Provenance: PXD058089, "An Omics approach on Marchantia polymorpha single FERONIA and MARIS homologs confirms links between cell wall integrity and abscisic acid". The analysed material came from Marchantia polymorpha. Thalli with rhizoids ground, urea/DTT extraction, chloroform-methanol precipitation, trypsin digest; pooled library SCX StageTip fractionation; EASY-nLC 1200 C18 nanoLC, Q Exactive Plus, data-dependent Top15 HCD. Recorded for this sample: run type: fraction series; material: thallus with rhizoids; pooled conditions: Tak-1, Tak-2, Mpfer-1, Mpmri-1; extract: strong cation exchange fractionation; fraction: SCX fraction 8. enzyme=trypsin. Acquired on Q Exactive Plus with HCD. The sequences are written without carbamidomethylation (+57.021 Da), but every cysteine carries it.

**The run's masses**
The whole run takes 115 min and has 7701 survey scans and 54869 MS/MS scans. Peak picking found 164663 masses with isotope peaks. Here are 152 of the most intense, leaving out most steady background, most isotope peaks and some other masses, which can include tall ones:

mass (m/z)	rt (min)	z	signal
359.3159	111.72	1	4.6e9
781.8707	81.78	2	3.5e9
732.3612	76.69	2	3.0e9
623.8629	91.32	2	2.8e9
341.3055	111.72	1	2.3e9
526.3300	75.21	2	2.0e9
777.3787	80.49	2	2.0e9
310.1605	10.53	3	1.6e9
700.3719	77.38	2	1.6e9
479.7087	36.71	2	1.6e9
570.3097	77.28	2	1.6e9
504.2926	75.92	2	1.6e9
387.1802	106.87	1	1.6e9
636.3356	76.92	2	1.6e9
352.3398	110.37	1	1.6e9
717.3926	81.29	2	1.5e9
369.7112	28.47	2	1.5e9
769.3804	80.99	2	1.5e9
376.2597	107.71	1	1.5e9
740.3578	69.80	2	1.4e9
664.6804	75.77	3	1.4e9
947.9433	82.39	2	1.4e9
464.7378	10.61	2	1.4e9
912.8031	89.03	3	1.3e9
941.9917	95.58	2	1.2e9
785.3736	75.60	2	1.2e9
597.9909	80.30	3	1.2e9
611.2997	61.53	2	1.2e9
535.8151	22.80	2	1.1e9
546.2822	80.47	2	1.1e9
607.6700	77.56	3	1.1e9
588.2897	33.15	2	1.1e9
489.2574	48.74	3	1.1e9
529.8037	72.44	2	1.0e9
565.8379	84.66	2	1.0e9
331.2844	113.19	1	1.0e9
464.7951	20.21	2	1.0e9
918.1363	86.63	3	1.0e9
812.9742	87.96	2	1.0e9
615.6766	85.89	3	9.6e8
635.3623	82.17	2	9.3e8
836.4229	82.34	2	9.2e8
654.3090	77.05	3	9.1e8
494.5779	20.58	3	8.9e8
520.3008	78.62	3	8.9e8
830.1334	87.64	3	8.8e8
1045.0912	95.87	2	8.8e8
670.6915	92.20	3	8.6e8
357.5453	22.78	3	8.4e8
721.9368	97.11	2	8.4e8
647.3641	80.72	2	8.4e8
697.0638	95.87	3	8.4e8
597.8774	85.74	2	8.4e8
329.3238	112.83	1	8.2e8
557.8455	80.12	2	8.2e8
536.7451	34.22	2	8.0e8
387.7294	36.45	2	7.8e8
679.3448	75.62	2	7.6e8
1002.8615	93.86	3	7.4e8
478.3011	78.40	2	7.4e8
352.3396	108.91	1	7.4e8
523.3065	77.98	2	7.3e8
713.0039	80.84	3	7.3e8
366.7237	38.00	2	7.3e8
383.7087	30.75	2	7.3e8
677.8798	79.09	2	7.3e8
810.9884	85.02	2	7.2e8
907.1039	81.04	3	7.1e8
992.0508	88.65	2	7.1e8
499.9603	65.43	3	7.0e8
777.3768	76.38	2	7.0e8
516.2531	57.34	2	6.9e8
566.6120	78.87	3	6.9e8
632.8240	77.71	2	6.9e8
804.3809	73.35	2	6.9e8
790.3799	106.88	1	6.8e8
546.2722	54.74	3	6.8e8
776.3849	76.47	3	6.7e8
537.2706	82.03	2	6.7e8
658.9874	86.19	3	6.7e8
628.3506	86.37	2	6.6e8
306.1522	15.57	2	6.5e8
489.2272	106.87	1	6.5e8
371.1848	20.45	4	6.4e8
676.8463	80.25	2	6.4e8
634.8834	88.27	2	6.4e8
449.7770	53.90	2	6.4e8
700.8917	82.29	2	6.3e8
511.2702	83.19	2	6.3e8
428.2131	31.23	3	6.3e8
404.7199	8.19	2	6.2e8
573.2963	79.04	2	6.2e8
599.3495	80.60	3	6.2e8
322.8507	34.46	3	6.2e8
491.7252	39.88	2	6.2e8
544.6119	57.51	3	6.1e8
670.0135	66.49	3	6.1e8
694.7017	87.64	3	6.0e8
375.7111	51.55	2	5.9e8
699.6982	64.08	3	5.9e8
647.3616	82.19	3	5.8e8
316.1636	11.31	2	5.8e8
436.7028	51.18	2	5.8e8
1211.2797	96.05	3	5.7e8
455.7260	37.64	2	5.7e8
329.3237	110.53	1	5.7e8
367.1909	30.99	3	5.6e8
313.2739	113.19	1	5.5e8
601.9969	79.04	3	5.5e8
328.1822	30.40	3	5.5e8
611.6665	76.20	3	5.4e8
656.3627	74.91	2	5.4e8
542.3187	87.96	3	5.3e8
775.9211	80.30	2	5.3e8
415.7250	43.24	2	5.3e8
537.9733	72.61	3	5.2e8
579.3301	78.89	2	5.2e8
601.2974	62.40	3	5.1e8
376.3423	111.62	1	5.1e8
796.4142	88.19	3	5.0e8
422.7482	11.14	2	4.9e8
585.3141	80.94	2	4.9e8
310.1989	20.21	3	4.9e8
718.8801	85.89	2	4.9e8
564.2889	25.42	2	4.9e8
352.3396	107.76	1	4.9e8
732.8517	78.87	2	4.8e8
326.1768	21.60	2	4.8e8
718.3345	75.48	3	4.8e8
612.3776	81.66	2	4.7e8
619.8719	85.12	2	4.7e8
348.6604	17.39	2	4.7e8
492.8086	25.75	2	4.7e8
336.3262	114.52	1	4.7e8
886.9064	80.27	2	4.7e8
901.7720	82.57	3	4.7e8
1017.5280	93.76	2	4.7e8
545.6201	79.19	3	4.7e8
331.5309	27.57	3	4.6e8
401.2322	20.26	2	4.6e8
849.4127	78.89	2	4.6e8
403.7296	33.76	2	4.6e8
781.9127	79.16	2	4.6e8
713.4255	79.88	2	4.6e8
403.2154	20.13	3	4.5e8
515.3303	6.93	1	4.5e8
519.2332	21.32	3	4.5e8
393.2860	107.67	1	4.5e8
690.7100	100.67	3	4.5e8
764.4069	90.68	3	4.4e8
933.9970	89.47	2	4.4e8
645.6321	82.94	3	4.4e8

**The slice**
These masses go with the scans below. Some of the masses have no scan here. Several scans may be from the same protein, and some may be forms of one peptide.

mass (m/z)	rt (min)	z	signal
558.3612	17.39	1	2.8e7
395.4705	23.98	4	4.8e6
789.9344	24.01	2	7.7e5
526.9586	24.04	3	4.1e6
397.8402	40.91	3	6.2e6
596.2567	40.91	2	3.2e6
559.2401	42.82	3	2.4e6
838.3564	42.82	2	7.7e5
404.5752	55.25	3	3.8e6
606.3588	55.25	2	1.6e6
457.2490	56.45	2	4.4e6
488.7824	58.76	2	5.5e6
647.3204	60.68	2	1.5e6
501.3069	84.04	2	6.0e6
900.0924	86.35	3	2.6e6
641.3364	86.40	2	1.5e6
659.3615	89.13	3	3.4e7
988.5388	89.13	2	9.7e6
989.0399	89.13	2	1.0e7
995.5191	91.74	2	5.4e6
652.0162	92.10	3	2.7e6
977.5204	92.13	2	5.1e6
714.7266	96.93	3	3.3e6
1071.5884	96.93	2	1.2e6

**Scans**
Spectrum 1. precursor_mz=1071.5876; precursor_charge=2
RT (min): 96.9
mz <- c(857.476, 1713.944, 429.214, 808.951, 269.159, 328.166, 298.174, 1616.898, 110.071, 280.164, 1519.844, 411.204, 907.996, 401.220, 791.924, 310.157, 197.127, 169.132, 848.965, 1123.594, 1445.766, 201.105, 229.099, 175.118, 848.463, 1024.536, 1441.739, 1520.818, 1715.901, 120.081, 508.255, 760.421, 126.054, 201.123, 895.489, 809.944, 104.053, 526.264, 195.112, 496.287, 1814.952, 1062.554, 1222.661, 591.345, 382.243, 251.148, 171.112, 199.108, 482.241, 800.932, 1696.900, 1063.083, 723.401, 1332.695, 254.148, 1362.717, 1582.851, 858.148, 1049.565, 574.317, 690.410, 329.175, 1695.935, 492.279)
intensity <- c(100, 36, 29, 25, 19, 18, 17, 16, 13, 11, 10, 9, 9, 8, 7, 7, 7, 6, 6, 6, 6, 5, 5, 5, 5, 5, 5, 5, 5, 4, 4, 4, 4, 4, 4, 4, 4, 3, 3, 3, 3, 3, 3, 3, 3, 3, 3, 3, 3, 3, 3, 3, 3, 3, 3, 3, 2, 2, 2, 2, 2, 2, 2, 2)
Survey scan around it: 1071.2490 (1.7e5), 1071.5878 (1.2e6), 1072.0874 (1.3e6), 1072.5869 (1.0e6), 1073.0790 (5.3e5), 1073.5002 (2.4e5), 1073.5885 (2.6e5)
Explained peaks:
  269.16 y2 +HI
  382.24 y3 +L
  496.29 y4 +N
  895.49 y8
  1024.54 y9 +E
  1123.59 y10 +V
  1222.66 y11 +V
  1519.84 y14 +PSL
  760.42 y14^2
  1616.90 y15 +P
  808.95 y15^2
  1713.94 y16 +P
  857.48 y16^2
  908.00 y17^2 +T
  229.10 b2 +MP
  328.17 b3 +V
  429.21 b4 +T
  526.26 b5 +P
  251.15 y2-H2O
  1695.94 y16-H2O
  1696.90 y16-NH3
  848.46 y16-H2O^2
  848.97 y16-NH3^2
  310.16 b3-H2O
  411.20 b4-H2O
  508.26 b5-H2O
  201.11 a2
  401.22 a4
  1063.08 precursor-NH3^2
  169.13 internal PV-CO
  171.11 internal TP-CO
  195.11 internal PP
  197.13 internal PV
  199.11 internal TP
  201.12 internal VT
  280.16 internal PVT-H2O
  298.17 internal PVT
  492.28 internal PVTPP
  591.35 internal PPPSLV
  104.05 immonium M
  110.07 immonium H
Best candidate: MPVTPPPSLVVESQLANLHI
Conf.: 99%
Protein: alpha,alpha-trehalose-phosphate synthase (UDP-forming) (AXG93_2852s1030, A0A176WKJ3)

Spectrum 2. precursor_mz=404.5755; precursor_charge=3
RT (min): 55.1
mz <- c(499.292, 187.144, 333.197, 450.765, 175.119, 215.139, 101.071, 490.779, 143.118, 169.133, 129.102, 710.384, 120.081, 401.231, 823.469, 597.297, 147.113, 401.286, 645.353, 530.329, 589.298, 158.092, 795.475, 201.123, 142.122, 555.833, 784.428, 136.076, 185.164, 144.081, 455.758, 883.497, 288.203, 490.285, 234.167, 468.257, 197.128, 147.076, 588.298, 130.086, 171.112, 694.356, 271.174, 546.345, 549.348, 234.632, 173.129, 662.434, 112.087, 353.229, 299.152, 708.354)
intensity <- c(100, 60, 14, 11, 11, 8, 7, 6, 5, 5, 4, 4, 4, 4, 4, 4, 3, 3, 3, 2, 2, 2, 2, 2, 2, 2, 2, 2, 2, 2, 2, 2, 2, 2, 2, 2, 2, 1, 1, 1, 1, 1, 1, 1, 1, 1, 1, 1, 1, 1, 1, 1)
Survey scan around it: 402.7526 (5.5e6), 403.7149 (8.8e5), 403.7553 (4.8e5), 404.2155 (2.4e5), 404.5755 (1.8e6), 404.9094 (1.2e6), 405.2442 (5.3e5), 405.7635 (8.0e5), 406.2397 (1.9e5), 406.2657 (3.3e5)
Explained peaks:
  175.12 y1 +R
  288.20 y2 +L
  401.29 y3 +I
  530.33 y4 +E
  645.35 y5 +D
  401.23 y6^2 +R
  450.77 y7^2 +V
  499.29 y8^2 +P
  333.20 y8^3
  555.83 y9^2 +L
  215.14 b2 +TL
  158.09 y1-NH3
  271.17 y2-NH3
  784.43 y6-NH3
  883.50 y7-NH3
  490.29 y8-H2O^2
  490.78 y8-NH3^2
  197.13 b2-H2O
  549.35 b5-H2O
  187.14 a2
  353.23 internal PVR
  468.26 internal PVRD
  597.30 internal PVRDE
  710.38 internal PVRDEI
  112.09 immonium R-NH3
Best candidate: TLPVRDEILR
Conf.: 99%
Protein: alpha,alpha-trehalose-phosphate synthase (UDP-forming) (AXG93_2852s1030, A0A176WKJ3)

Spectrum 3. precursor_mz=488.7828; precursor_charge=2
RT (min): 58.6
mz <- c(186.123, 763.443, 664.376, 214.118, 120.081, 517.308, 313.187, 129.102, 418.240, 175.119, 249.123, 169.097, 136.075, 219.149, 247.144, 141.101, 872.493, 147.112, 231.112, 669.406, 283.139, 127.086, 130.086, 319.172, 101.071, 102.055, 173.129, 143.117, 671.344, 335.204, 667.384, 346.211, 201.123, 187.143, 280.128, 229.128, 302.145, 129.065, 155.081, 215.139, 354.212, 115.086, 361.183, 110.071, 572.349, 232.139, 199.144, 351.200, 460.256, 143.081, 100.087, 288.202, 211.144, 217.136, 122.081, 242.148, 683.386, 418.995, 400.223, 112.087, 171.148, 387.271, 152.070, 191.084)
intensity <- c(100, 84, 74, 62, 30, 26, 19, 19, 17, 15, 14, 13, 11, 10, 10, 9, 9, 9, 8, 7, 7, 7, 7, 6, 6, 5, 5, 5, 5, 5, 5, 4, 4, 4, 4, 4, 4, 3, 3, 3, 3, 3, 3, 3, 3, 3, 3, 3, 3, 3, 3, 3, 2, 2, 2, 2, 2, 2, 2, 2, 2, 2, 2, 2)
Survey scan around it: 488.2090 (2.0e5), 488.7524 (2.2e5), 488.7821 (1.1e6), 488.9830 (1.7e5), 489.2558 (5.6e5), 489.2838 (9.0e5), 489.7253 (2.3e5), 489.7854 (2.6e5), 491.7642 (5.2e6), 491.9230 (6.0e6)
Explained peaks:
  175.12 y1 +R
  232.14 y2 +G
  319.17 y3 +S
  418.24 y4 +V
  517.31 y5 +V
  664.38 y6 +F
  763.44 y7 +V
  214.12 b2 +NV
  313.19 b3 +V
  460.26 b4 +F
  302.15 y3-NH3
  186.12 a2
  171.15 internal VV-CO
  199.14 internal VV
  219.15 internal VF-CO
  247.14 internal VF
  346.21 internal VVF
  112.09 immonium R-NH3
  120.08 immonium F
Best candidate: NVVFVVSGR
Conf.: 99%
Protein: alpha,alpha-trehalose-phosphate synthase (UDP-forming) (AXG93_2852s1030, A0A176WKJ3)

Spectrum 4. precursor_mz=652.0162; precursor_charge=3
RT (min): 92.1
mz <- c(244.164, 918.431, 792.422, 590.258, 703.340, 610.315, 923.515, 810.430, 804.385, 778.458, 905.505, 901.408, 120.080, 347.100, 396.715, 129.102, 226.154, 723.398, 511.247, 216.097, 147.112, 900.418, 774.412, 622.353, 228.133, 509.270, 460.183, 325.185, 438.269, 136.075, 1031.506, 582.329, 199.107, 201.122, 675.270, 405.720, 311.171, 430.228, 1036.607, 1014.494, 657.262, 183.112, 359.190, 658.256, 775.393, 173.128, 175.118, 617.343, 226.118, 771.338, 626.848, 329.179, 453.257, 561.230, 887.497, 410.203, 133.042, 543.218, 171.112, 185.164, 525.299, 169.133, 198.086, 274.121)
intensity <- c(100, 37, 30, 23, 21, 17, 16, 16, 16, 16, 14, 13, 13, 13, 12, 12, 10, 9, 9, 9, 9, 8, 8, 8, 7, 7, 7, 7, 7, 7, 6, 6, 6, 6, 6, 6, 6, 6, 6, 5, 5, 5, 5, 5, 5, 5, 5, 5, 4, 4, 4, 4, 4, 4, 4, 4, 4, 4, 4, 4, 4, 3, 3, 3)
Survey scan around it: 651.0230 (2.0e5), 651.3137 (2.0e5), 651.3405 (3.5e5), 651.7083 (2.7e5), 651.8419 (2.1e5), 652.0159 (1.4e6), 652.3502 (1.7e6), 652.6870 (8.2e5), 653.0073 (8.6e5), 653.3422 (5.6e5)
Explained peaks:
  147.11 y1 +K
  244.16 y2 +P
  359.19 y3 +D
  430.23 y4 +A
  590.26 y5 +C
  703.34 y6 +L
  804.39 y7 +T
  918.43 y8 +N
  1031.51 y9 +L
  199.11 b2 +TP
  511.25 b5 +SPQ
  610.32 b6 +V
  723.40 b7 +L
  810.43 b8 +S
  923.52 b9 +L
  1036.61 b10 +L
  129.10 y1-H2O
  226.15 y2-H2O
  900.42 y8-H2O
  901.41 y8-NH3
  1014.49 y9-NH3
  792.42 b8-H2O
  905.51 b9-H2O
  171.11 a2
  173.13 internal LS-CO
  183.11 internal LS-H2O
  198.09 internal NT-H2O
  201.12 internal LS
  216.10 internal NT
  226.12 internal PQ
  228.13 internal QV
  274.12 internal LC
  311.17 internal LNT-H2O
  325.19 internal PQV
  329.18 internal LNT
  347.10 internal CAD
  410.20 internal PSPQ
  438.27 internal PQVL
  460.18 internal LCAD
  509.27 internal PSPQV
  525.30 internal PQVLS
  622.35 internal PSPQVL
  133.04 immonium C(cam)
Best candidate: TPSPQVLSLLNTLCADPK
Conf.: 99%
Protein: alpha,alpha-trehalose-phosphate synthase (UDP-forming) (AXG93_2852s1030, A0A176WKJ3)

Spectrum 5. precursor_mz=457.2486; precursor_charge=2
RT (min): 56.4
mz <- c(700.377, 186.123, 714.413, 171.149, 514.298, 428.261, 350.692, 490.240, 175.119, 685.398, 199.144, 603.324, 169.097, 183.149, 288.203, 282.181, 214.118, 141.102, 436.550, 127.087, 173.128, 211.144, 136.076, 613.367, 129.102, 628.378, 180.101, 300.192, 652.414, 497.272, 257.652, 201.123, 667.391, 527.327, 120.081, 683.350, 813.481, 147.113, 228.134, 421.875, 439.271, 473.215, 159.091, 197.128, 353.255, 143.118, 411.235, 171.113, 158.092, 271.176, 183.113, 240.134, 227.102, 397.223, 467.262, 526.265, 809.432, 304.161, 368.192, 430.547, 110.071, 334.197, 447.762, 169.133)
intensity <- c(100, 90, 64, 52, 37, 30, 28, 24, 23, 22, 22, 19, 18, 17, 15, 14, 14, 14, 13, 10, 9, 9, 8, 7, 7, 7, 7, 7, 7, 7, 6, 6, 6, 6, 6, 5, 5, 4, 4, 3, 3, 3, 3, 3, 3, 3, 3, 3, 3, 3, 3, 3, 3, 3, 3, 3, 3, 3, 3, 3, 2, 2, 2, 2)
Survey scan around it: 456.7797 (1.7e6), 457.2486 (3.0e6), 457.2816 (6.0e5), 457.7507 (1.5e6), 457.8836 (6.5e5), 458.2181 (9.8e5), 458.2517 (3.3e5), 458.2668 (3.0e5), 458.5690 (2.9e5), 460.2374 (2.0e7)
Explained peaks:
  175.12 y1 +R
  304.16 y2 +E
  490.24 y3 +W
  603.32 y4 +L
  700.38 y5 +P
  350.69 y5^2
  214.12 b2 +NV
  158.09 y1-NH3
  473.22 y3-NH3
  683.35 y5-NH3
  186.12 a2
  397.22 internal PLW
  526.27 internal PLWE
  159.09 immonium W
Best candidate: NVPLWER
Conf.: 99%
Protein: alpha,alpha-trehalose-phosphate synthase (UDP-forming) (AXG93_2852s1030, A0A176WKJ3)

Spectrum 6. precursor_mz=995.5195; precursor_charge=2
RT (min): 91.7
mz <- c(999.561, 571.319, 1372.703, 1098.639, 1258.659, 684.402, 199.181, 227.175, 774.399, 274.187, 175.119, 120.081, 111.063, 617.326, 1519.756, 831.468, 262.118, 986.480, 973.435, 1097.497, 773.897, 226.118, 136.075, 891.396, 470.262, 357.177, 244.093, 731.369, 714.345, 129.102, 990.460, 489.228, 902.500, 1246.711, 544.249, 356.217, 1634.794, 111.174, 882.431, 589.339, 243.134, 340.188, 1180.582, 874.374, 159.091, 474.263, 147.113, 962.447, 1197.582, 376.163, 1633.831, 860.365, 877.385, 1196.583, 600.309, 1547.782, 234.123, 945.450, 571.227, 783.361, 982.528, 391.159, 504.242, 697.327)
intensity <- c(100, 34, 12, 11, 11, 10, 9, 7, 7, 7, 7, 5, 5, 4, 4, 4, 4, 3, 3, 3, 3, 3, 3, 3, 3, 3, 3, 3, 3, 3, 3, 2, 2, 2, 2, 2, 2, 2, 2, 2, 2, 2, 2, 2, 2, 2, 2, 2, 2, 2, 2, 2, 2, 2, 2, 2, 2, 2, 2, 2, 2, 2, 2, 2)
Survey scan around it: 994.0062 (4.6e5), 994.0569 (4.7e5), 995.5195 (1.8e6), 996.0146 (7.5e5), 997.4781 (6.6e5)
Explained peaks:
  175.12 y1 +R
  274.19 y2 +V
  474.26 y4 +AE
  571.32 y5 +P
  684.40 y6 +L
  831.47 y7 +F
  902.50 y8 +A
  999.56 y9 +P
  1098.64 y10 +V
  1258.66 y11 +C
  1372.70 y12 +N
  1519.76 y13 +F
  1633.83 y14 +N
  227.18 b2 +LL
  356.22 b3 +E
  470.26 b4 +N
  617.33 b5 +F
  731.37 b6 +N
  891.40 b7 +C
  990.46 b8 +V
  982.53 y9-NH3
  600.31 b5-NH3
  714.35 b6-NH3
  874.37 b7-NH3
  973.44 b8-NH3
  199.18 a2
  234.12 internal NF-CO
  243.13 internal LE
  244.09 internal EN
  262.12 internal NF
  357.18 internal LEN
  376.16 internal NFN
  391.16 internal ENF
  504.24 internal LENF
  120.08 immonium F
Best candidate: LLENFNCVPAFLPAEVR as its M+1 isotope
Conf.: 99%
Protein: alpha,alpha-trehalose-phosphate synthase (UDP-forming) (AXG93_2852s1030, A0A176WKJ3)

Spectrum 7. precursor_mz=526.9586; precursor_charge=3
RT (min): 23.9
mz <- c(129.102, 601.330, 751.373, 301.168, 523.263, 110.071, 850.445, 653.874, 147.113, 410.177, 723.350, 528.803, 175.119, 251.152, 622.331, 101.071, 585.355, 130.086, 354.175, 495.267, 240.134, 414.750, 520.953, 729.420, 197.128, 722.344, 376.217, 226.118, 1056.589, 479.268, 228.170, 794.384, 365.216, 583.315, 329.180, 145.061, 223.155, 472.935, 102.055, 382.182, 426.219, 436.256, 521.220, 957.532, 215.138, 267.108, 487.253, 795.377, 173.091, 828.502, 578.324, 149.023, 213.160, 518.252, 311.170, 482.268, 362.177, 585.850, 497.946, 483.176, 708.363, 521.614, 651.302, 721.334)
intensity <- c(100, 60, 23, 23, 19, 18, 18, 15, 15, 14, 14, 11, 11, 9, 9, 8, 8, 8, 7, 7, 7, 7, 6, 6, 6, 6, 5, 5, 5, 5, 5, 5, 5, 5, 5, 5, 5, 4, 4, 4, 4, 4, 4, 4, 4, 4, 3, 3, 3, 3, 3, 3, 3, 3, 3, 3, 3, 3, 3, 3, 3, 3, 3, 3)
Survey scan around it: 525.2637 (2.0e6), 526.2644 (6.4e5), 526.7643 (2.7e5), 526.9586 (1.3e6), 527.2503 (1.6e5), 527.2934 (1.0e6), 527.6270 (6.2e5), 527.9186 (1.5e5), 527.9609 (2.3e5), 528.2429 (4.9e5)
Explained peaks:
  147.11 y1 +K
  376.22 y4 +GAT
  601.33 y6 +PQ
  301.17 y6^2
  729.42 y7 +K
  365.22 y7^2
  828.50 y8 +V
  414.75 y8^2
  957.53 y9 +E
  479.27 y9^2
  1056.59 y10 +V
  528.80 y10^2
  585.36 y11^2 +I
  653.87 y12^2 +H
  436.26 y12^3
  497.95 y14^3 +GQ
  145.06 b2 +SG
  410.18 b4 +QH
  523.26 b5 +I
  622.33 b6 +V
  751.37 b7 +E
  850.45 b8 +V
  129.10 y1-H2O
  130.09 y1-NH3
  487.25 y5-NH3
  583.32 y6-H2O
  708.36 b14-NH3^2
  382.18 a4
  495.27 a5
  520.95 precursor-H2O^3
  173.09 internal AT
  213.16 internal IV
  223.16 internal HI-CO
  226.12 internal PQ
  228.17 internal VK
  251.15 internal HI
  354.18 internal PQGA
  101.07 immonium Q
  102.06 immonium E
  110.07 immonium H
Best candidate: SGQHIVEVKPQGATK
Conf.: 99%
Protein: alpha,alpha-trehalose-phosphate synthase (UDP-forming) (AXG93_2852s1030, A0A176WKJ3)

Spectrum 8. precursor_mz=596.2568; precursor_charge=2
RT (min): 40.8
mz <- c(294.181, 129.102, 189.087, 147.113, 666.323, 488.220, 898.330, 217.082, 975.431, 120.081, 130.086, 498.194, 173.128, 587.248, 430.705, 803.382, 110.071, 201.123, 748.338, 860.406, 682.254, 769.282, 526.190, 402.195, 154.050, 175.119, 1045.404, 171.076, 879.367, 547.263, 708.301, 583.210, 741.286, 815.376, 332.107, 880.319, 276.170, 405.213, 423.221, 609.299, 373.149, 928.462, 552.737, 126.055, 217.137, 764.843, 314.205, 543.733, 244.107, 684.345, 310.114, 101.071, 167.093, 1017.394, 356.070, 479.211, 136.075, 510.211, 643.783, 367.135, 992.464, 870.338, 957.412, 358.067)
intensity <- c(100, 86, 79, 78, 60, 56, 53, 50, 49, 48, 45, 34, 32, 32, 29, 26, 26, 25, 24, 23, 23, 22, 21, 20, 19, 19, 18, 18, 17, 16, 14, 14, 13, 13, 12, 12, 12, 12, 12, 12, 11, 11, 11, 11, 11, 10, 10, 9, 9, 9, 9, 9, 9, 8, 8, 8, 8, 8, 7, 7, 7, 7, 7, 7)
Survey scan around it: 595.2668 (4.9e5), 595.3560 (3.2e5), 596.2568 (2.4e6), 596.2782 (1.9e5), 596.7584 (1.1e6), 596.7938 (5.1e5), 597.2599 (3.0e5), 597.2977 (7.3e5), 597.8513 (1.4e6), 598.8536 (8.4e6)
Explained peaks:
  147.11 y1 +K
  294.18 y2 +F
  423.22 y3 +E
  609.30 y4 +W
  666.32 y5 +G
  803.38 y6 +H
  402.20 y6^2
  860.41 y7 +G
  430.71 y7^2
  975.43 y8 +D
  488.22 y8^2
  552.74 y9^2 +E
  217.08 b2 +SE
  332.11 b3 +D
  526.19 b5 +GH
  583.21 b6 +G
  769.28 b7 +W
  898.33 b8 +E
  1045.40 b9 +F
  129.10 y1-H2O
  130.09 y1-NH3
  276.17 y2-H2O
  405.21 y3-H2O
  957.41 y8-H2O
  479.21 y8-H2O^2
  543.73 y9-H2O^2
  880.32 b8-H2O
  189.09 a2
  498.19 a5
  870.34 a8
  587.25 precursor-H2O^2
  244.11 internal GW
  310.11 internal DGH
  367.14 internal DGHG
  373.15 internal GWE
  510.21 internal HGWE
  110.07 immonium H
  120.08 immonium F
Best candidate: SEDGHGWEFK
Conf.: 99%
Protein: alpha,alpha-trehalose-phosphate synthase (UDP-forming) (AXG93_2852s1030, A0A176WKJ3)

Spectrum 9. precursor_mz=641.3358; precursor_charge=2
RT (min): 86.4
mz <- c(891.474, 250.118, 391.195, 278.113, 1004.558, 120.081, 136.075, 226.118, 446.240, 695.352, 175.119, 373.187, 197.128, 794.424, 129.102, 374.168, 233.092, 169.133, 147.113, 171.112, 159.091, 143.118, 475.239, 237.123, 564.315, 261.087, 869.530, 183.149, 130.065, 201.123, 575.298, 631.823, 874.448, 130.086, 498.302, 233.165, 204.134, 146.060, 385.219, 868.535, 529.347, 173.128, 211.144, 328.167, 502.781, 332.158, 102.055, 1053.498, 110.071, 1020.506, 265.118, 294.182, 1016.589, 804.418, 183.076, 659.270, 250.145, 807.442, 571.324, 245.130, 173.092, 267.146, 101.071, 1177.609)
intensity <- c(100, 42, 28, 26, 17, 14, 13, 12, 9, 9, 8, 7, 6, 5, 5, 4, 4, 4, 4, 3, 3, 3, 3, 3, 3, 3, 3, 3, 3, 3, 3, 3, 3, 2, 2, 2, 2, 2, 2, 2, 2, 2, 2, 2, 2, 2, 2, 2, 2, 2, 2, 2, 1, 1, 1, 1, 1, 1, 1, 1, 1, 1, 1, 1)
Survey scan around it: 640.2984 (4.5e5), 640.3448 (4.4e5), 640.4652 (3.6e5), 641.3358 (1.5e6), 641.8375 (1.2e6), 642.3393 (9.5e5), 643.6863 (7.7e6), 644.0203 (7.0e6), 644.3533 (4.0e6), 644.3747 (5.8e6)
Explained peaks:
  175.12 y1 +R
  564.32 y4 +FIE
  695.35 y5 +M
  794.42 y6 +V
  891.47 y7 +P
  446.24 y7^2
  1004.56 y8 +L
  502.78 y8^2
  278.11 b2 +NY
  391.20 b3 +L
  874.45 y7-NH3
  261.09 b2-NH3
  373.19 b3-H2O
  374.17 b3-NH3
  250.12 a2
  169.13 internal PV-CO
  183.15 internal LP-CO
  197.13 internal PV
  211.14 internal LP
  328.17 internal PVM
  475.24 internal PVMF
  102.06 immonium E
  120.08 immonium F
  136.08 immonium Y
Best candidate: NYLPVMFIER
Conf.: 99%
Protein: alpha,alpha-trehalose-phosphate synthase (UDP-forming) (AXG93_2852s1030, A0A176WKJ3)

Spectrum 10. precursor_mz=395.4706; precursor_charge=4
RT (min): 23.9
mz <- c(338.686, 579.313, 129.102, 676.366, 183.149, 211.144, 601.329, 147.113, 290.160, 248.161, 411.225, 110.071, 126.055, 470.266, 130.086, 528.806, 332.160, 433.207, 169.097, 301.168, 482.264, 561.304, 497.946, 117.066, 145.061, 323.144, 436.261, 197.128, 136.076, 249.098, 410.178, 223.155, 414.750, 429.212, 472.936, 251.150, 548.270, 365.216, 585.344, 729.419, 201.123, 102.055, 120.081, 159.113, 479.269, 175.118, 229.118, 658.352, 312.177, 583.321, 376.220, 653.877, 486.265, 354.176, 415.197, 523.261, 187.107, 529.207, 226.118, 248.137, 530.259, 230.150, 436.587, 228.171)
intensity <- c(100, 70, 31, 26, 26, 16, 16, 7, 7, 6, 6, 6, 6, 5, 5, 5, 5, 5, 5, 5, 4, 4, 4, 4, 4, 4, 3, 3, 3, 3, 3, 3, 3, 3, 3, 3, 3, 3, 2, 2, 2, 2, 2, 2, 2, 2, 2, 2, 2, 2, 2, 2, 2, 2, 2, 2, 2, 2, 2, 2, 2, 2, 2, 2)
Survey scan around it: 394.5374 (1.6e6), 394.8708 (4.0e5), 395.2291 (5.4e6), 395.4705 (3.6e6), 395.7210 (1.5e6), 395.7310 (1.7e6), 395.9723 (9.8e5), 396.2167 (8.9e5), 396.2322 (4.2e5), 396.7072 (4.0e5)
The same neutral mass as scan 7, at another charge and at about the same time. Recurring here: that scan's y7, y7^2, y8^2, y9^2, y10^2, y11^2, y12^2 and y14^3.
Explained peaks:
  147.11 y1 +K
  248.16 y2 +T
  376.22 y4 +GA
  601.33 y6 +PQ
  301.17 y6^2
  729.42 y7 +K
  365.22 y7^2
  414.75 y8^2 +V
  479.27 y9^2 +E
  528.81 y10^2 +V
  585.34 y11^2 +I
  653.88 y12^2 +H
  497.95 y14^3 +GQ
  145.06 b2 +SG
  410.18 b4 +QH
  523.26 b5 +I
  129.10 y1-H2O
  130.09 y1-NH3
  230.15 y2-H2O
  486.27 y5-H2O
  583.32 y6-H2O
  470.27 y9-H2O^2
  117.07 a2
  323.14 internal GQH
  354.18 internal PQGA
  102.06 immonium E
  110.07 immonium H
Best candidate: SGQHIVEVKPQGATK
Conf.: 99%
Protein: alpha,alpha-trehalose-phosphate synthase (UDP-forming) (AXG93_2852s1030, A0A176WKJ3)
Apparently also in the isolation window: IPPAYTK [z=2] - b2 211.14, y3 411.23, y4 482.26, y5 579.31, y6 676.37

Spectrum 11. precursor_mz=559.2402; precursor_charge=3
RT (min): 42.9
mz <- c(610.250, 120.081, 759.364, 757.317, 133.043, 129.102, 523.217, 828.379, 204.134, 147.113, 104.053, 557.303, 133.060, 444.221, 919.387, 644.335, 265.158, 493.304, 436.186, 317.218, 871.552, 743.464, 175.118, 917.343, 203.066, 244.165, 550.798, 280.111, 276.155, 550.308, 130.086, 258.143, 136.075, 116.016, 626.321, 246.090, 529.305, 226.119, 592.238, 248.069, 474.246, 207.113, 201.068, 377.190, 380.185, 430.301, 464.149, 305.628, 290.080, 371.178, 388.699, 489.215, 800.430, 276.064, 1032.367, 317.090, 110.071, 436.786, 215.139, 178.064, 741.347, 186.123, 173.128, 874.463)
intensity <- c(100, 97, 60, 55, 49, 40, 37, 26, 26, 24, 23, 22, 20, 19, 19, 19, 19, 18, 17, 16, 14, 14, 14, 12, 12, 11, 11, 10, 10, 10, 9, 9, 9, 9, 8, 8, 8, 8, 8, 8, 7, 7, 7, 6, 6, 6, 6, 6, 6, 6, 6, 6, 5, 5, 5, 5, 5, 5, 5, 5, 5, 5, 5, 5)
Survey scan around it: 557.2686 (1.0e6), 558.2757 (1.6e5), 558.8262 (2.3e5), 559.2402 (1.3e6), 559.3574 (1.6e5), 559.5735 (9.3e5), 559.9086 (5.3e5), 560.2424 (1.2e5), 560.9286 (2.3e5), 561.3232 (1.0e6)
Explained peaks:
  147.11 y1 +K
  276.16 y2 +E
  436.19 y3 +C
  523.22 y4 +S
  610.25 y5 +S
  305.63 y5^2
  757.32 y6 +F
  917.34 y7 +C
  1032.37 y8 +D
  444.22 b4
  557.30 b5 +L
  644.34 b6 +S
  759.36 b7 +D
  380.19 b7^2
  919.39 b8 +C
  129.10 y1-H2O
  130.09 y1-NH3
  258.14 y2-H2O
  592.24 y5-H2O
  626.32 b6-H2O
  741.35 b7-H2O
  371.18 b7-H2O^2
  529.31 a5
  203.07 internal SD
  215.14 internal TL
  248.07 internal SC
  276.06 internal DC
  290.08 internal CE
  120.08 immonium F
  133.04 immonium C(cam)
Best candidate: GRETLSDCFSSCEK
Conf.: 99%
Protein: alpha,alpha-trehalose-phosphate synthase (UDP-forming) (AXG93_2852s1030, A0A176WKJ3)

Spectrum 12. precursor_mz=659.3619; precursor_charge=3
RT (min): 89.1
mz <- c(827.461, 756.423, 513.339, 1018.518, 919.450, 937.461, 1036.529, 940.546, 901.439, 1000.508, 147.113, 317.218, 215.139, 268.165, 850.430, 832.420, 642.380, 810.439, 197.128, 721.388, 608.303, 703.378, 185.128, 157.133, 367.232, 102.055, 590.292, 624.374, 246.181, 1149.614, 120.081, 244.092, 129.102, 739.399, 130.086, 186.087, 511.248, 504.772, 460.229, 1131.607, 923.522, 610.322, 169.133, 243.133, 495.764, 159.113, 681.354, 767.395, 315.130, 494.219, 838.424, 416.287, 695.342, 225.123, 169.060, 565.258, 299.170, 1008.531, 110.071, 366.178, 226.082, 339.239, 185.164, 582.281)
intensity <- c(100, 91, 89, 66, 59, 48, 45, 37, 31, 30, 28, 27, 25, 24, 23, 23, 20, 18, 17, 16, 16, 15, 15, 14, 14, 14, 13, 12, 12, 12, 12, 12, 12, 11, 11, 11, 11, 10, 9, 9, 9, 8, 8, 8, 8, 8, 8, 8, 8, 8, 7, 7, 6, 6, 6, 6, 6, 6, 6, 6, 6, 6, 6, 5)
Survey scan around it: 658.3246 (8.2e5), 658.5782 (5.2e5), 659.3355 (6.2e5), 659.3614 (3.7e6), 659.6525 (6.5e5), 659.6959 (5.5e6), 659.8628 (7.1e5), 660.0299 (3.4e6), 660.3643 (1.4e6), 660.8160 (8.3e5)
Explained peaks:
  147.11 y1 +K
  246.18 y2 +V
  317.22 y3 +A
  159.11 y3^2
  416.29 y4 +V
  513.34 y5 +P
  642.38 y6 +E
  756.42 y7 +N
  827.46 y8 +A
  940.55 y9 +L
  243.13 b2 +EL
  608.30 b5 +LDH
  721.39 b6 +L
  850.43 b7 +E
  937.46 b8 +S
  1036.53 b9 +V
  1149.61 b10 +L
  129.10 y1-H2O
  130.09 y1-NH3
  624.37 y6-H2O
  739.40 y7-NH3
  810.44 y8-NH3
  923.52 y9-NH3
  225.12 b2-H2O
  590.29 b5-H2O
  703.38 b6-H2O
  832.42 b7-H2O
  919.45 b8-H2O
  460.23 b8-H2O^2
  1018.52 b9-H2O
  1131.61 b10-H2O
  102.06 a1
  215.14 a2
  1008.53 a9
  157.13 internal LA-CO
  169.13 internal PV-CO
  185.13 internal LA
  186.09 internal AN
  197.13 internal PV
  226.08 internal NE-H2O
  244.09 internal NE
  268.17 internal PVA
  299.17 internal LAN
  315.13 internal ANE
  366.18 internal LDH
  367.23 internal PVAV
  110.07 immonium H
Best candidate: ELLDHLESVLANEPVAVK
Conf.: 99%
Protein: alpha,alpha-trehalose-phosphate synthase (UDP-forming) (AXG93_2852s1030, A0A176WKJ3)

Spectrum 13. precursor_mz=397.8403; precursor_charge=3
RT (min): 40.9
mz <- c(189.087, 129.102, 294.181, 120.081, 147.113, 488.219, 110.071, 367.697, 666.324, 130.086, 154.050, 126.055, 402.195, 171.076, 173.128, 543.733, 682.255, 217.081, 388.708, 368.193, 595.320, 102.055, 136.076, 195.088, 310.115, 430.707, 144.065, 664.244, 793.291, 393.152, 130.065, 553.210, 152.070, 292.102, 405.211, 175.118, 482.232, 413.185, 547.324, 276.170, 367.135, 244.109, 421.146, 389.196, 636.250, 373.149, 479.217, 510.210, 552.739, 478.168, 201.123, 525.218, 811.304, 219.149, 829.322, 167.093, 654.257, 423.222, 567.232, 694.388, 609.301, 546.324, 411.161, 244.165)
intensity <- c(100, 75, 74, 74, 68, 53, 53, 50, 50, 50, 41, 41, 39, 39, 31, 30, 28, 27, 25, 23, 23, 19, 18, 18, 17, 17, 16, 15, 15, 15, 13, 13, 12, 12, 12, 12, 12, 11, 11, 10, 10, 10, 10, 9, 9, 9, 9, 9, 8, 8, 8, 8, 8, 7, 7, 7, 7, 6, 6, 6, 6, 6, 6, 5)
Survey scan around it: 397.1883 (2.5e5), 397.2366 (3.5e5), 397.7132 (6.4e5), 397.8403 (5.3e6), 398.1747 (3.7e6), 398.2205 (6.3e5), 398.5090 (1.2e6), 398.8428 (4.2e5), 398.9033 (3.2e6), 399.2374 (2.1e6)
The same neutral mass as scan 8, in a different charge state and at about the same time. The peaks in common include that scan's y2, y3, y4, y5, y6^2, y7^2, y8^2 and y9^2.
Explained peaks:
  147.11 y1 +K
  294.18 y2 +F
  423.22 y3 +E
  609.30 y4 +W
  666.32 y5 +G
  402.20 y6^2 +H
  430.71 y7^2 +G
  488.22 y8^2 +D
  552.74 y9^2 +E
  217.08 b2 +SE
  129.10 y1-H2O
  130.09 y1-NH3
  276.17 y2-H2O
  405.21 y3-H2O
  479.22 y8-H2O^2
  543.73 y9-H2O^2
  189.09 a2
  167.09 internal GH-CO
  195.09 internal GH
  244.11 internal GW
  310.12 internal DGH
  367.14 internal DGHG
  373.15 internal GWE
  510.21 internal HGWE
  102.06 immonium E
  110.07 immonium H
  120.08 immonium F
Best candidate: SEDGHGWEFK
Conf.: 99%
Protein: alpha,alpha-trehalose-phosphate synthase (UDP-forming) (AXG93_2852s1030, A0A176WKJ3)

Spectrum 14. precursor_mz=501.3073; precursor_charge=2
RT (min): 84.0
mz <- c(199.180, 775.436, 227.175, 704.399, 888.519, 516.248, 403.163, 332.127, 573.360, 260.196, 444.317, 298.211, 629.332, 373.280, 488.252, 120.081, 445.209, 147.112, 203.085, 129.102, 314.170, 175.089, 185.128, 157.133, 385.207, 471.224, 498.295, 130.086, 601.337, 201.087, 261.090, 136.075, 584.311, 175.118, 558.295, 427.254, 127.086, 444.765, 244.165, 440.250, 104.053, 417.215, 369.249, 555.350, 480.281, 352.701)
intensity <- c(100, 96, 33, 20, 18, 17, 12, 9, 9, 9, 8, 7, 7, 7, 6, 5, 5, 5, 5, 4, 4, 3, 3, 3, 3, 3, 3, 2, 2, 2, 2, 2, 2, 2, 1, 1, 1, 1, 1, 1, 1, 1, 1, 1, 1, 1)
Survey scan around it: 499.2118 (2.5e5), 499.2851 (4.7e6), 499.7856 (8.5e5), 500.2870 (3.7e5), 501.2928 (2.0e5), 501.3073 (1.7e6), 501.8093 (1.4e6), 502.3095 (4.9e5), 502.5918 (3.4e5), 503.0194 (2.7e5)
Explained peaks:
  147.11 y1 +K
  260.20 y2 +L
  373.28 y3 +L
  444.32 y4 +A
  573.36 y5 +E
  704.40 y6 +M
  352.70 y6^2
  775.44 y7 +A
  888.52 y8 +L
  444.77 y8^2
  227.18 b2 +LL
  298.21 b3 +A
  558.30 b5 +ME
  629.33 b6 +A
  129.10 y1-H2O
  130.09 y1-NH3
  555.35 y5-H2O
  199.18 a2
  601.34 a6
  157.13 internal LA-CO
  175.09 internal AM-CO
  185.13 internal LA
  201.09 internal EA
  203.09 internal AM
  261.09 internal ME
  314.17 internal EAL
  332.13 internal AME
  403.16 internal AMEA
  427.25 internal EALL
  445.21 internal LAME
  104.05 immonium M
Best candidate: LLAMEALLK
Conf.: 99%
Protein: alpha,alpha-trehalose-phosphate synthase (UDP-forming) (AXG93_2852s1030, A0A176WKJ3)

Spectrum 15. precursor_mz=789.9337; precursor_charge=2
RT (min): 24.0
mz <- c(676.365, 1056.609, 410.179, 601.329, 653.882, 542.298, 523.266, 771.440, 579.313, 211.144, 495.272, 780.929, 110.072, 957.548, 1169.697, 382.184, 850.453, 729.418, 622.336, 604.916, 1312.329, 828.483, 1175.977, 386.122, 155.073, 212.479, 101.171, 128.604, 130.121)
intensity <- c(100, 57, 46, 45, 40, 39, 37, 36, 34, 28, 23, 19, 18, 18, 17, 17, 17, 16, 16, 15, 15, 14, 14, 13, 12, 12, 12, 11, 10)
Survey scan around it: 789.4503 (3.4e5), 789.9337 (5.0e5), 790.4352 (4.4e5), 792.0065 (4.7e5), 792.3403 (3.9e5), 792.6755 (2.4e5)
The same neutral mass as scan 10, in a different charge state and at about the same time. The peaks in common include that scan's b4, b5, y6, y7 and y12^2.
Explained peaks:
  601.33 y6
  729.42 y7 +K
  828.48 y8 +V
  957.55 y9 +E
  1056.61 y10 +V
  1169.70 y11 +I
  653.88 y12^2 +H
  410.18 b4
  523.27 b5 +I
  622.34 b6 +V
  850.45 b8 +EV
  382.18 a4
  495.27 a5
  780.93 precursor-H2O^2
  110.07 immonium H
Best candidate: SGQHIVEVKPQGATK
Conf.: 99%
Protein: alpha,alpha-trehalose-phosphate synthase (UDP-forming) (AXG93_2852s1030, A0A176WKJ3)

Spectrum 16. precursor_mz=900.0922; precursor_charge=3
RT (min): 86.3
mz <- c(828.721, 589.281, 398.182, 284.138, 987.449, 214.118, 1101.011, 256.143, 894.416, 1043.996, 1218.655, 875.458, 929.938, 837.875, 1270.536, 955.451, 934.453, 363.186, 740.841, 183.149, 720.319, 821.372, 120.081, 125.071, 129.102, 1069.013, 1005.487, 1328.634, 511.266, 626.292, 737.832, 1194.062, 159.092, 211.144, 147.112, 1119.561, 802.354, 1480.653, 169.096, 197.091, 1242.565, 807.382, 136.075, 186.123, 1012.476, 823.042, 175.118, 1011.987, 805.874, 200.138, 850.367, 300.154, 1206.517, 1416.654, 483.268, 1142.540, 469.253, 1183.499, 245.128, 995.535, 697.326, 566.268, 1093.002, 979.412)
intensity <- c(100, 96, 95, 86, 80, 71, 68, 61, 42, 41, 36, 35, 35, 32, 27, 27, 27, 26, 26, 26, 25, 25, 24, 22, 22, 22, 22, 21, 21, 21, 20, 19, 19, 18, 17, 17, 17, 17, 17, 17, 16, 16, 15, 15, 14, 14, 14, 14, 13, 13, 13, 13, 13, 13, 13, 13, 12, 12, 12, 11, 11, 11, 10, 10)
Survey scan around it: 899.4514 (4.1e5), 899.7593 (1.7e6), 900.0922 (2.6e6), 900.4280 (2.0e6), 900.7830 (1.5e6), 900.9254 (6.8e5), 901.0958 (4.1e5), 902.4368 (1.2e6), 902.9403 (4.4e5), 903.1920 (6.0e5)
Explained peaks:
  147.11 y1 +K
  363.19 y3 +SE
  589.28 y5 +PE
  720.32 y6 +M
  821.37 y7 +T
  934.45 y8 +L
  1005.49 y9 +A
  1142.54 y10 +H
  737.83 y13^2 +AM(+15.99)N
  802.35 y14^2 +E
  837.88 y15^2 +A
  894.42 y16^2 +L
  929.94 y17^2 +A
  987.45 y18^2 +D
  1044.00 y19^2 +I
  1101.01 y20^2 +N
  1194.06 y21^2 +W
  1242.57 y22^2 +P
  828.72 y22^3
  214.12 b2 +VN
  129.10 y1-H2O
  805.87 y15-CH4SO^2
  955.45 y18-CH4SO^2
  1011.99 y19-CH4SO^2
  1069.01 y20-CH4SO^2
  197.09 b2-NH3
  186.12 a2
  256.14 internal PW-CO
  284.14 internal PW
  300.15 internal IDA
  398.18 internal NPW
  511.27 internal PWNI
  626.29 internal PWNID
  697.33 internal PWNIDA
  159.09 immonium W
Best candidate: VNPWNIDALAEAM(+15.99)NHALTMPESEK as its M+1 isotope
Conf.: 98%
Protein: alpha,alpha-trehalose-phosphate synthase (UDP-forming) (AXG93_2852s1030, A0A176WKJ3)

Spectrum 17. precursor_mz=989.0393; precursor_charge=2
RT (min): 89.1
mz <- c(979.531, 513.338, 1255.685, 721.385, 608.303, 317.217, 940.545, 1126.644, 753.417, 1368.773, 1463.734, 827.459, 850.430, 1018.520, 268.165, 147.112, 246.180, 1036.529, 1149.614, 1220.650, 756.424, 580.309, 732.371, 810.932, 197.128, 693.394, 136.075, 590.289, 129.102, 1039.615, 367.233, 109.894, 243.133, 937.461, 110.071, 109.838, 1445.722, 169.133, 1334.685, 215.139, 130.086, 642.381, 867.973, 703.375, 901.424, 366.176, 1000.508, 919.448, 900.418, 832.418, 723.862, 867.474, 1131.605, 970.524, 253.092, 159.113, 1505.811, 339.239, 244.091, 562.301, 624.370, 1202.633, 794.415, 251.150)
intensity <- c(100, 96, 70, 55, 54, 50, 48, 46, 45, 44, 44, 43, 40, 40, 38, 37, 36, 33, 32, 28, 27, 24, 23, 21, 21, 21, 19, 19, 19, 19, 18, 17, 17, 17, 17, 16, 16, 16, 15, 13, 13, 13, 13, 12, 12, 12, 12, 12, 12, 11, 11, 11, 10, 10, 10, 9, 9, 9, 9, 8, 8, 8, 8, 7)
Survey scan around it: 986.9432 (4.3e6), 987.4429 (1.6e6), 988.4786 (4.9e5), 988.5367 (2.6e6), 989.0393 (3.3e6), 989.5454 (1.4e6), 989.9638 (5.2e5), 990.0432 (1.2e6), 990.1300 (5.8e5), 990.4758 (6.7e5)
Explained peaks:
  147.11 y1 +K
  246.18 y2 +V
  317.22 y3 +A
  513.34 y5 +PV
  642.38 y6 +E
  756.42 y7 +N
  827.46 y8 +A
  940.55 y9 +L
  1039.62 y10 +V
  1126.64 y11 +S
  1255.69 y12 +E
  1368.77 y13 +L
  753.42 y14^2 +H
  810.93 y15^2 +D
  867.47 y16^2 +L
  243.13 b2 +EL
  608.30 b5 +LDH
  721.39 b6 +L
  850.43 b7 +E
  937.46 b8 +S
  1036.53 b9 +V
  1149.61 b10 +L
  1220.65 b11 +A
  1334.69 b12 +N
  1463.73 b13 +E
  732.37 b13^2
  129.10 y1-H2O
  130.09 y1-NH3
  624.37 y6-H2O
  590.29 b5-H2O
  703.38 b6-H2O
  832.42 b7-H2O
  919.45 b8-H2O
  1018.52 b9-H2O
  1131.61 b10-H2O
  1202.63 b11-H2O
  1445.72 b13-H2O
  723.86 b13-NH3^2
  215.14 a2
  580.31 a5
  693.39 a6
  979.53 precursor-H2O^2
  169.13 internal PV-CO
  197.13 internal PV
  244.09 internal NE
  251.15 internal HL
  253.09 internal DH
  268.17 internal PVA
  366.18 internal LDH
  367.23 internal PVAV
  110.07 immonium H
  867.97 y16^2+i
Best candidate: ELLDHLESVLANEPVAVK as its M+1 isotope
Conf.: 99%
Protein: alpha,alpha-trehalose-phosphate synthase (UDP-forming) (AXG93_2852s1030, A0A176WKJ3)

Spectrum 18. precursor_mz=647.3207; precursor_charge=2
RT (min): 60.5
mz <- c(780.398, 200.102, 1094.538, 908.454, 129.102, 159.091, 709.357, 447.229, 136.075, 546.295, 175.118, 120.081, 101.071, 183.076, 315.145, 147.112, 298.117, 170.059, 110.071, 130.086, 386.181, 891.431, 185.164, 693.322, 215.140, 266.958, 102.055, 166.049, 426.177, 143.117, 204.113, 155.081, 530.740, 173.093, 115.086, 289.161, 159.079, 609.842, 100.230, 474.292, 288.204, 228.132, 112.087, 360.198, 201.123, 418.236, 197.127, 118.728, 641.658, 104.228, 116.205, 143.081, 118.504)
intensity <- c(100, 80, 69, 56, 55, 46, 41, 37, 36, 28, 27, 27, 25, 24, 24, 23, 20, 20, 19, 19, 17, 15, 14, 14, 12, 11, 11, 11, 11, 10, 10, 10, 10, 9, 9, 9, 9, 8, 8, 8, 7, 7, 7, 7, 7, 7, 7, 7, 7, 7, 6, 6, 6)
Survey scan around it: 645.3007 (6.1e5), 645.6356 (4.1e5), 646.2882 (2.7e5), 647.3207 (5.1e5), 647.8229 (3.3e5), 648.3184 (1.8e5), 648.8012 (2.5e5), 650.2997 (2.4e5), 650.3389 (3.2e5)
Explained peaks:
  175.12 y1 +R
  289.16 y2 +N
  360.20 y3 +A
  447.23 y4 +S
  546.30 y5 +V
  709.36 y6 +Y
  780.40 y7 +A
  908.45 y8 +Q
  1094.54 y9 +W
  200.10 b2 +AQ
  386.18 b3 +W
  891.43 y8-NH3
  183.08 b2-NH3
  315.15 internal QW
  101.07 immonium Q
  112.09 immonium R-NH3
  136.08 immonium Y
  159.09 immonium W
Best candidate: AQWQAYVSANR
Conf.: 99%
Protein: alpha,alpha-trehalose-phosphate synthase (UDP-forming) (AXG93_2852s1030, A0A176WKJ3)

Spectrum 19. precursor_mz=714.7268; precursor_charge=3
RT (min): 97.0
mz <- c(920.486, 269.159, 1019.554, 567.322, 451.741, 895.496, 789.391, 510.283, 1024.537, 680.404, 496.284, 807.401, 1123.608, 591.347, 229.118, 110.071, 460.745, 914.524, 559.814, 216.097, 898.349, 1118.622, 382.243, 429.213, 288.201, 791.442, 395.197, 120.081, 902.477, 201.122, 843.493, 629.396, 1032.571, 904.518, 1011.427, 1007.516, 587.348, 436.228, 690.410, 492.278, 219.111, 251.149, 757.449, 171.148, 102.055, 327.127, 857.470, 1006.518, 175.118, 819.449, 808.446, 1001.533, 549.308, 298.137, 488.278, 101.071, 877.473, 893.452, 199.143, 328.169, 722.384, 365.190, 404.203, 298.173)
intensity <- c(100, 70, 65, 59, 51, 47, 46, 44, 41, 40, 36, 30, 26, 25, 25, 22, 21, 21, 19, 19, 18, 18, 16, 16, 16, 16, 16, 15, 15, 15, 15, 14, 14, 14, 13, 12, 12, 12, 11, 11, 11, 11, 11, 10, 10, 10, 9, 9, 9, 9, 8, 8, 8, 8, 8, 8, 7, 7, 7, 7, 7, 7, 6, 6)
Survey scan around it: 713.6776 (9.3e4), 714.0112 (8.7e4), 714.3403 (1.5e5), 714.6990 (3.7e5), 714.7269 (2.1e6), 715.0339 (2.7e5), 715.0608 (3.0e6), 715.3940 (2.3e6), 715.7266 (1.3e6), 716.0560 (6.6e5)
The same neutral mass as scan 1, at another charge and at about the same time. Recurring here: that scan's b4, y2, y3, y4, y8, y9, y10 and y16^2.
Explained peaks:
  269.16 y2 +HI
  382.24 y3 +L
  496.28 y4 +N
  567.32 y5 +A
  680.40 y6 +L
  895.50 y8 +SQ
  1024.54 y9 +E
  1123.61 y10 +V
  857.47 y16^2
  328.17 b3 +MPV
  429.21 b4 +T
  807.40 b8
  920.49 b9 +L
  1019.55 b10 +V
  1118.62 b11 +V
  251.15 y2-H2O
  791.44 y7-NH3
  1006.52 y9-H2O
  1007.52 y9-NH3
  789.39 b8-H2O
  902.48 b9-H2O
  171.15 internal VV-CO
  199.14 internal VV
  201.12 internal VT
  216.10 internal SQ
  229.12 internal VE
  298.17 internal PVT
  365.19 internal NLH
  436.23 internal ANLH
  492.28 internal PVTPP
  591.35 internal PPPSLV
  101.07 immonium Q
  102.06 immonium E
  110.07 immonium H
Best candidate: MPVTPPPSLVVESQLANLHI
Conf.: 98%
Protein: alpha,alpha-trehalose-phosphate synthase (UDP-forming) (AXG93_2852s1030, A0A176WKJ3)

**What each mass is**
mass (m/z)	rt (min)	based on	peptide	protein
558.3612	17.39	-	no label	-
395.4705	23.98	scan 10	SGQHIVEVKPQGATK	alpha,alpha-trehalose-phosphate synthase (UDP-forming) (A0A176WKJ3)
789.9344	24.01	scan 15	SGQHIVEVKPQGATK	alpha,alpha-trehalose-phosphate synthase (UDP-forming) (A0A176WKJ3)
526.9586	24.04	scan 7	SGQHIVEVKPQGATK	alpha,alpha-trehalose-phosphate synthase (UDP-forming) (A0A176WKJ3)
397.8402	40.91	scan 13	SEDGHGWEFK	alpha,alpha-trehalose-phosphate synthase (UDP-forming) (A0A176WKJ3)
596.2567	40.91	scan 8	SEDGHGWEFK	alpha,alpha-trehalose-phosphate synthase (UDP-forming) (A0A176WKJ3)
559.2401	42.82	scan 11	GRETLSDCFSSCEK	alpha,alpha-trehalose-phosphate synthase (UDP-forming) (A0A176WKJ3)
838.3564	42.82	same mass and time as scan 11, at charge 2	GRETLSDCFSSCEK	alpha,alpha-trehalose-phosphate synthase (UDP-forming) (A0A176WKJ3)
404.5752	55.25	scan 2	TLPVRDEILR	alpha,alpha-trehalose-phosphate synthase (UDP-forming) (A0A176WKJ3)
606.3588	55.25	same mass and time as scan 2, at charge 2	TLPVRDEILR	alpha,alpha-trehalose-phosphate synthase (UDP-forming) (A0A176WKJ3)
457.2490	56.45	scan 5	NVPLWER	alpha,alpha-trehalose-phosphate synthase (UDP-forming) (A0A176WKJ3)
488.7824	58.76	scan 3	NVVFVVSGR	alpha,alpha-trehalose-phosphate synthase (UDP-forming) (A0A176WKJ3)
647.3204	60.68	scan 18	AQWQAYVSANR	alpha,alpha-trehalose-phosphate synthase (UDP-forming) (A0A176WKJ3)
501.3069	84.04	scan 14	LLAMEALLK	alpha,alpha-trehalose-phosphate synthase (UDP-forming) (A0A176WKJ3)
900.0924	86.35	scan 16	VNPWNIDALAEAM(+15.99)NHALTMPESEK as its M+1 isotope	alpha,alpha-trehalose-phosphate synthase (UDP-forming) (A0A176WKJ3)
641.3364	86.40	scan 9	NYLPVMFIER	alpha,alpha-trehalose-phosphate synthase (UDP-forming) (A0A176WKJ3)
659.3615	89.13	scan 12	ELLDHLESVLANEPVAVK	alpha,alpha-trehalose-phosphate synthase (UDP-forming) (A0A176WKJ3)
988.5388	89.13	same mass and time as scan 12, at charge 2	ELLDHLESVLANEPVAVK	alpha,alpha-trehalose-phosphate synthase (UDP-forming) (A0A176WKJ3)
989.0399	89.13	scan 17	ELLDHLESVLANEPVAVK as its M+1 isotope	alpha,alpha-trehalose-phosphate synthase (UDP-forming) (A0A176WKJ3)
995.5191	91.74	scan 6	LLENFNCVPAFLPAEVR as its M+1 isotope	alpha,alpha-trehalose-phosphate synthase (UDP-forming) (A0A176WKJ3)
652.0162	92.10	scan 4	TPSPQVLSLLNTLCADPK	alpha,alpha-trehalose-phosphate synthase (UDP-forming) (A0A176WKJ3)
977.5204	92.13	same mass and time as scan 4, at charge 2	TPSPQVLSLLNTLCADPK	alpha,alpha-trehalose-phosphate synthase (UDP-forming) (A0A176WKJ3)
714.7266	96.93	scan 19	MPVTPPPSLVVESQLANLHI	alpha,alpha-trehalose-phosphate synthase (UDP-forming) (A0A176WKJ3)
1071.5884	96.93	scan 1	MPVTPPPSLVVESQLANLHI	alpha,alpha-trehalose-phosphate synthase (UDP-forming) (A0A176WKJ3)

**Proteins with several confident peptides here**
- Scans 1, 2, 3, 4, 5, 6, 7, 8, 9, 10, 11, 12, 13, 14, 15, 16, 17, 18 and 19: 14 peptides of alpha,alpha-trehalose-phosphate synthase (UDP-forming) (AXG93_2852s1030, A0A176WKJ3). These scans cover residues 71-80, 122-138, 171-181, 237-246, 349-357, 404-420, 489-512, 606-646, 721-753 and 867-886 of its 886 residues.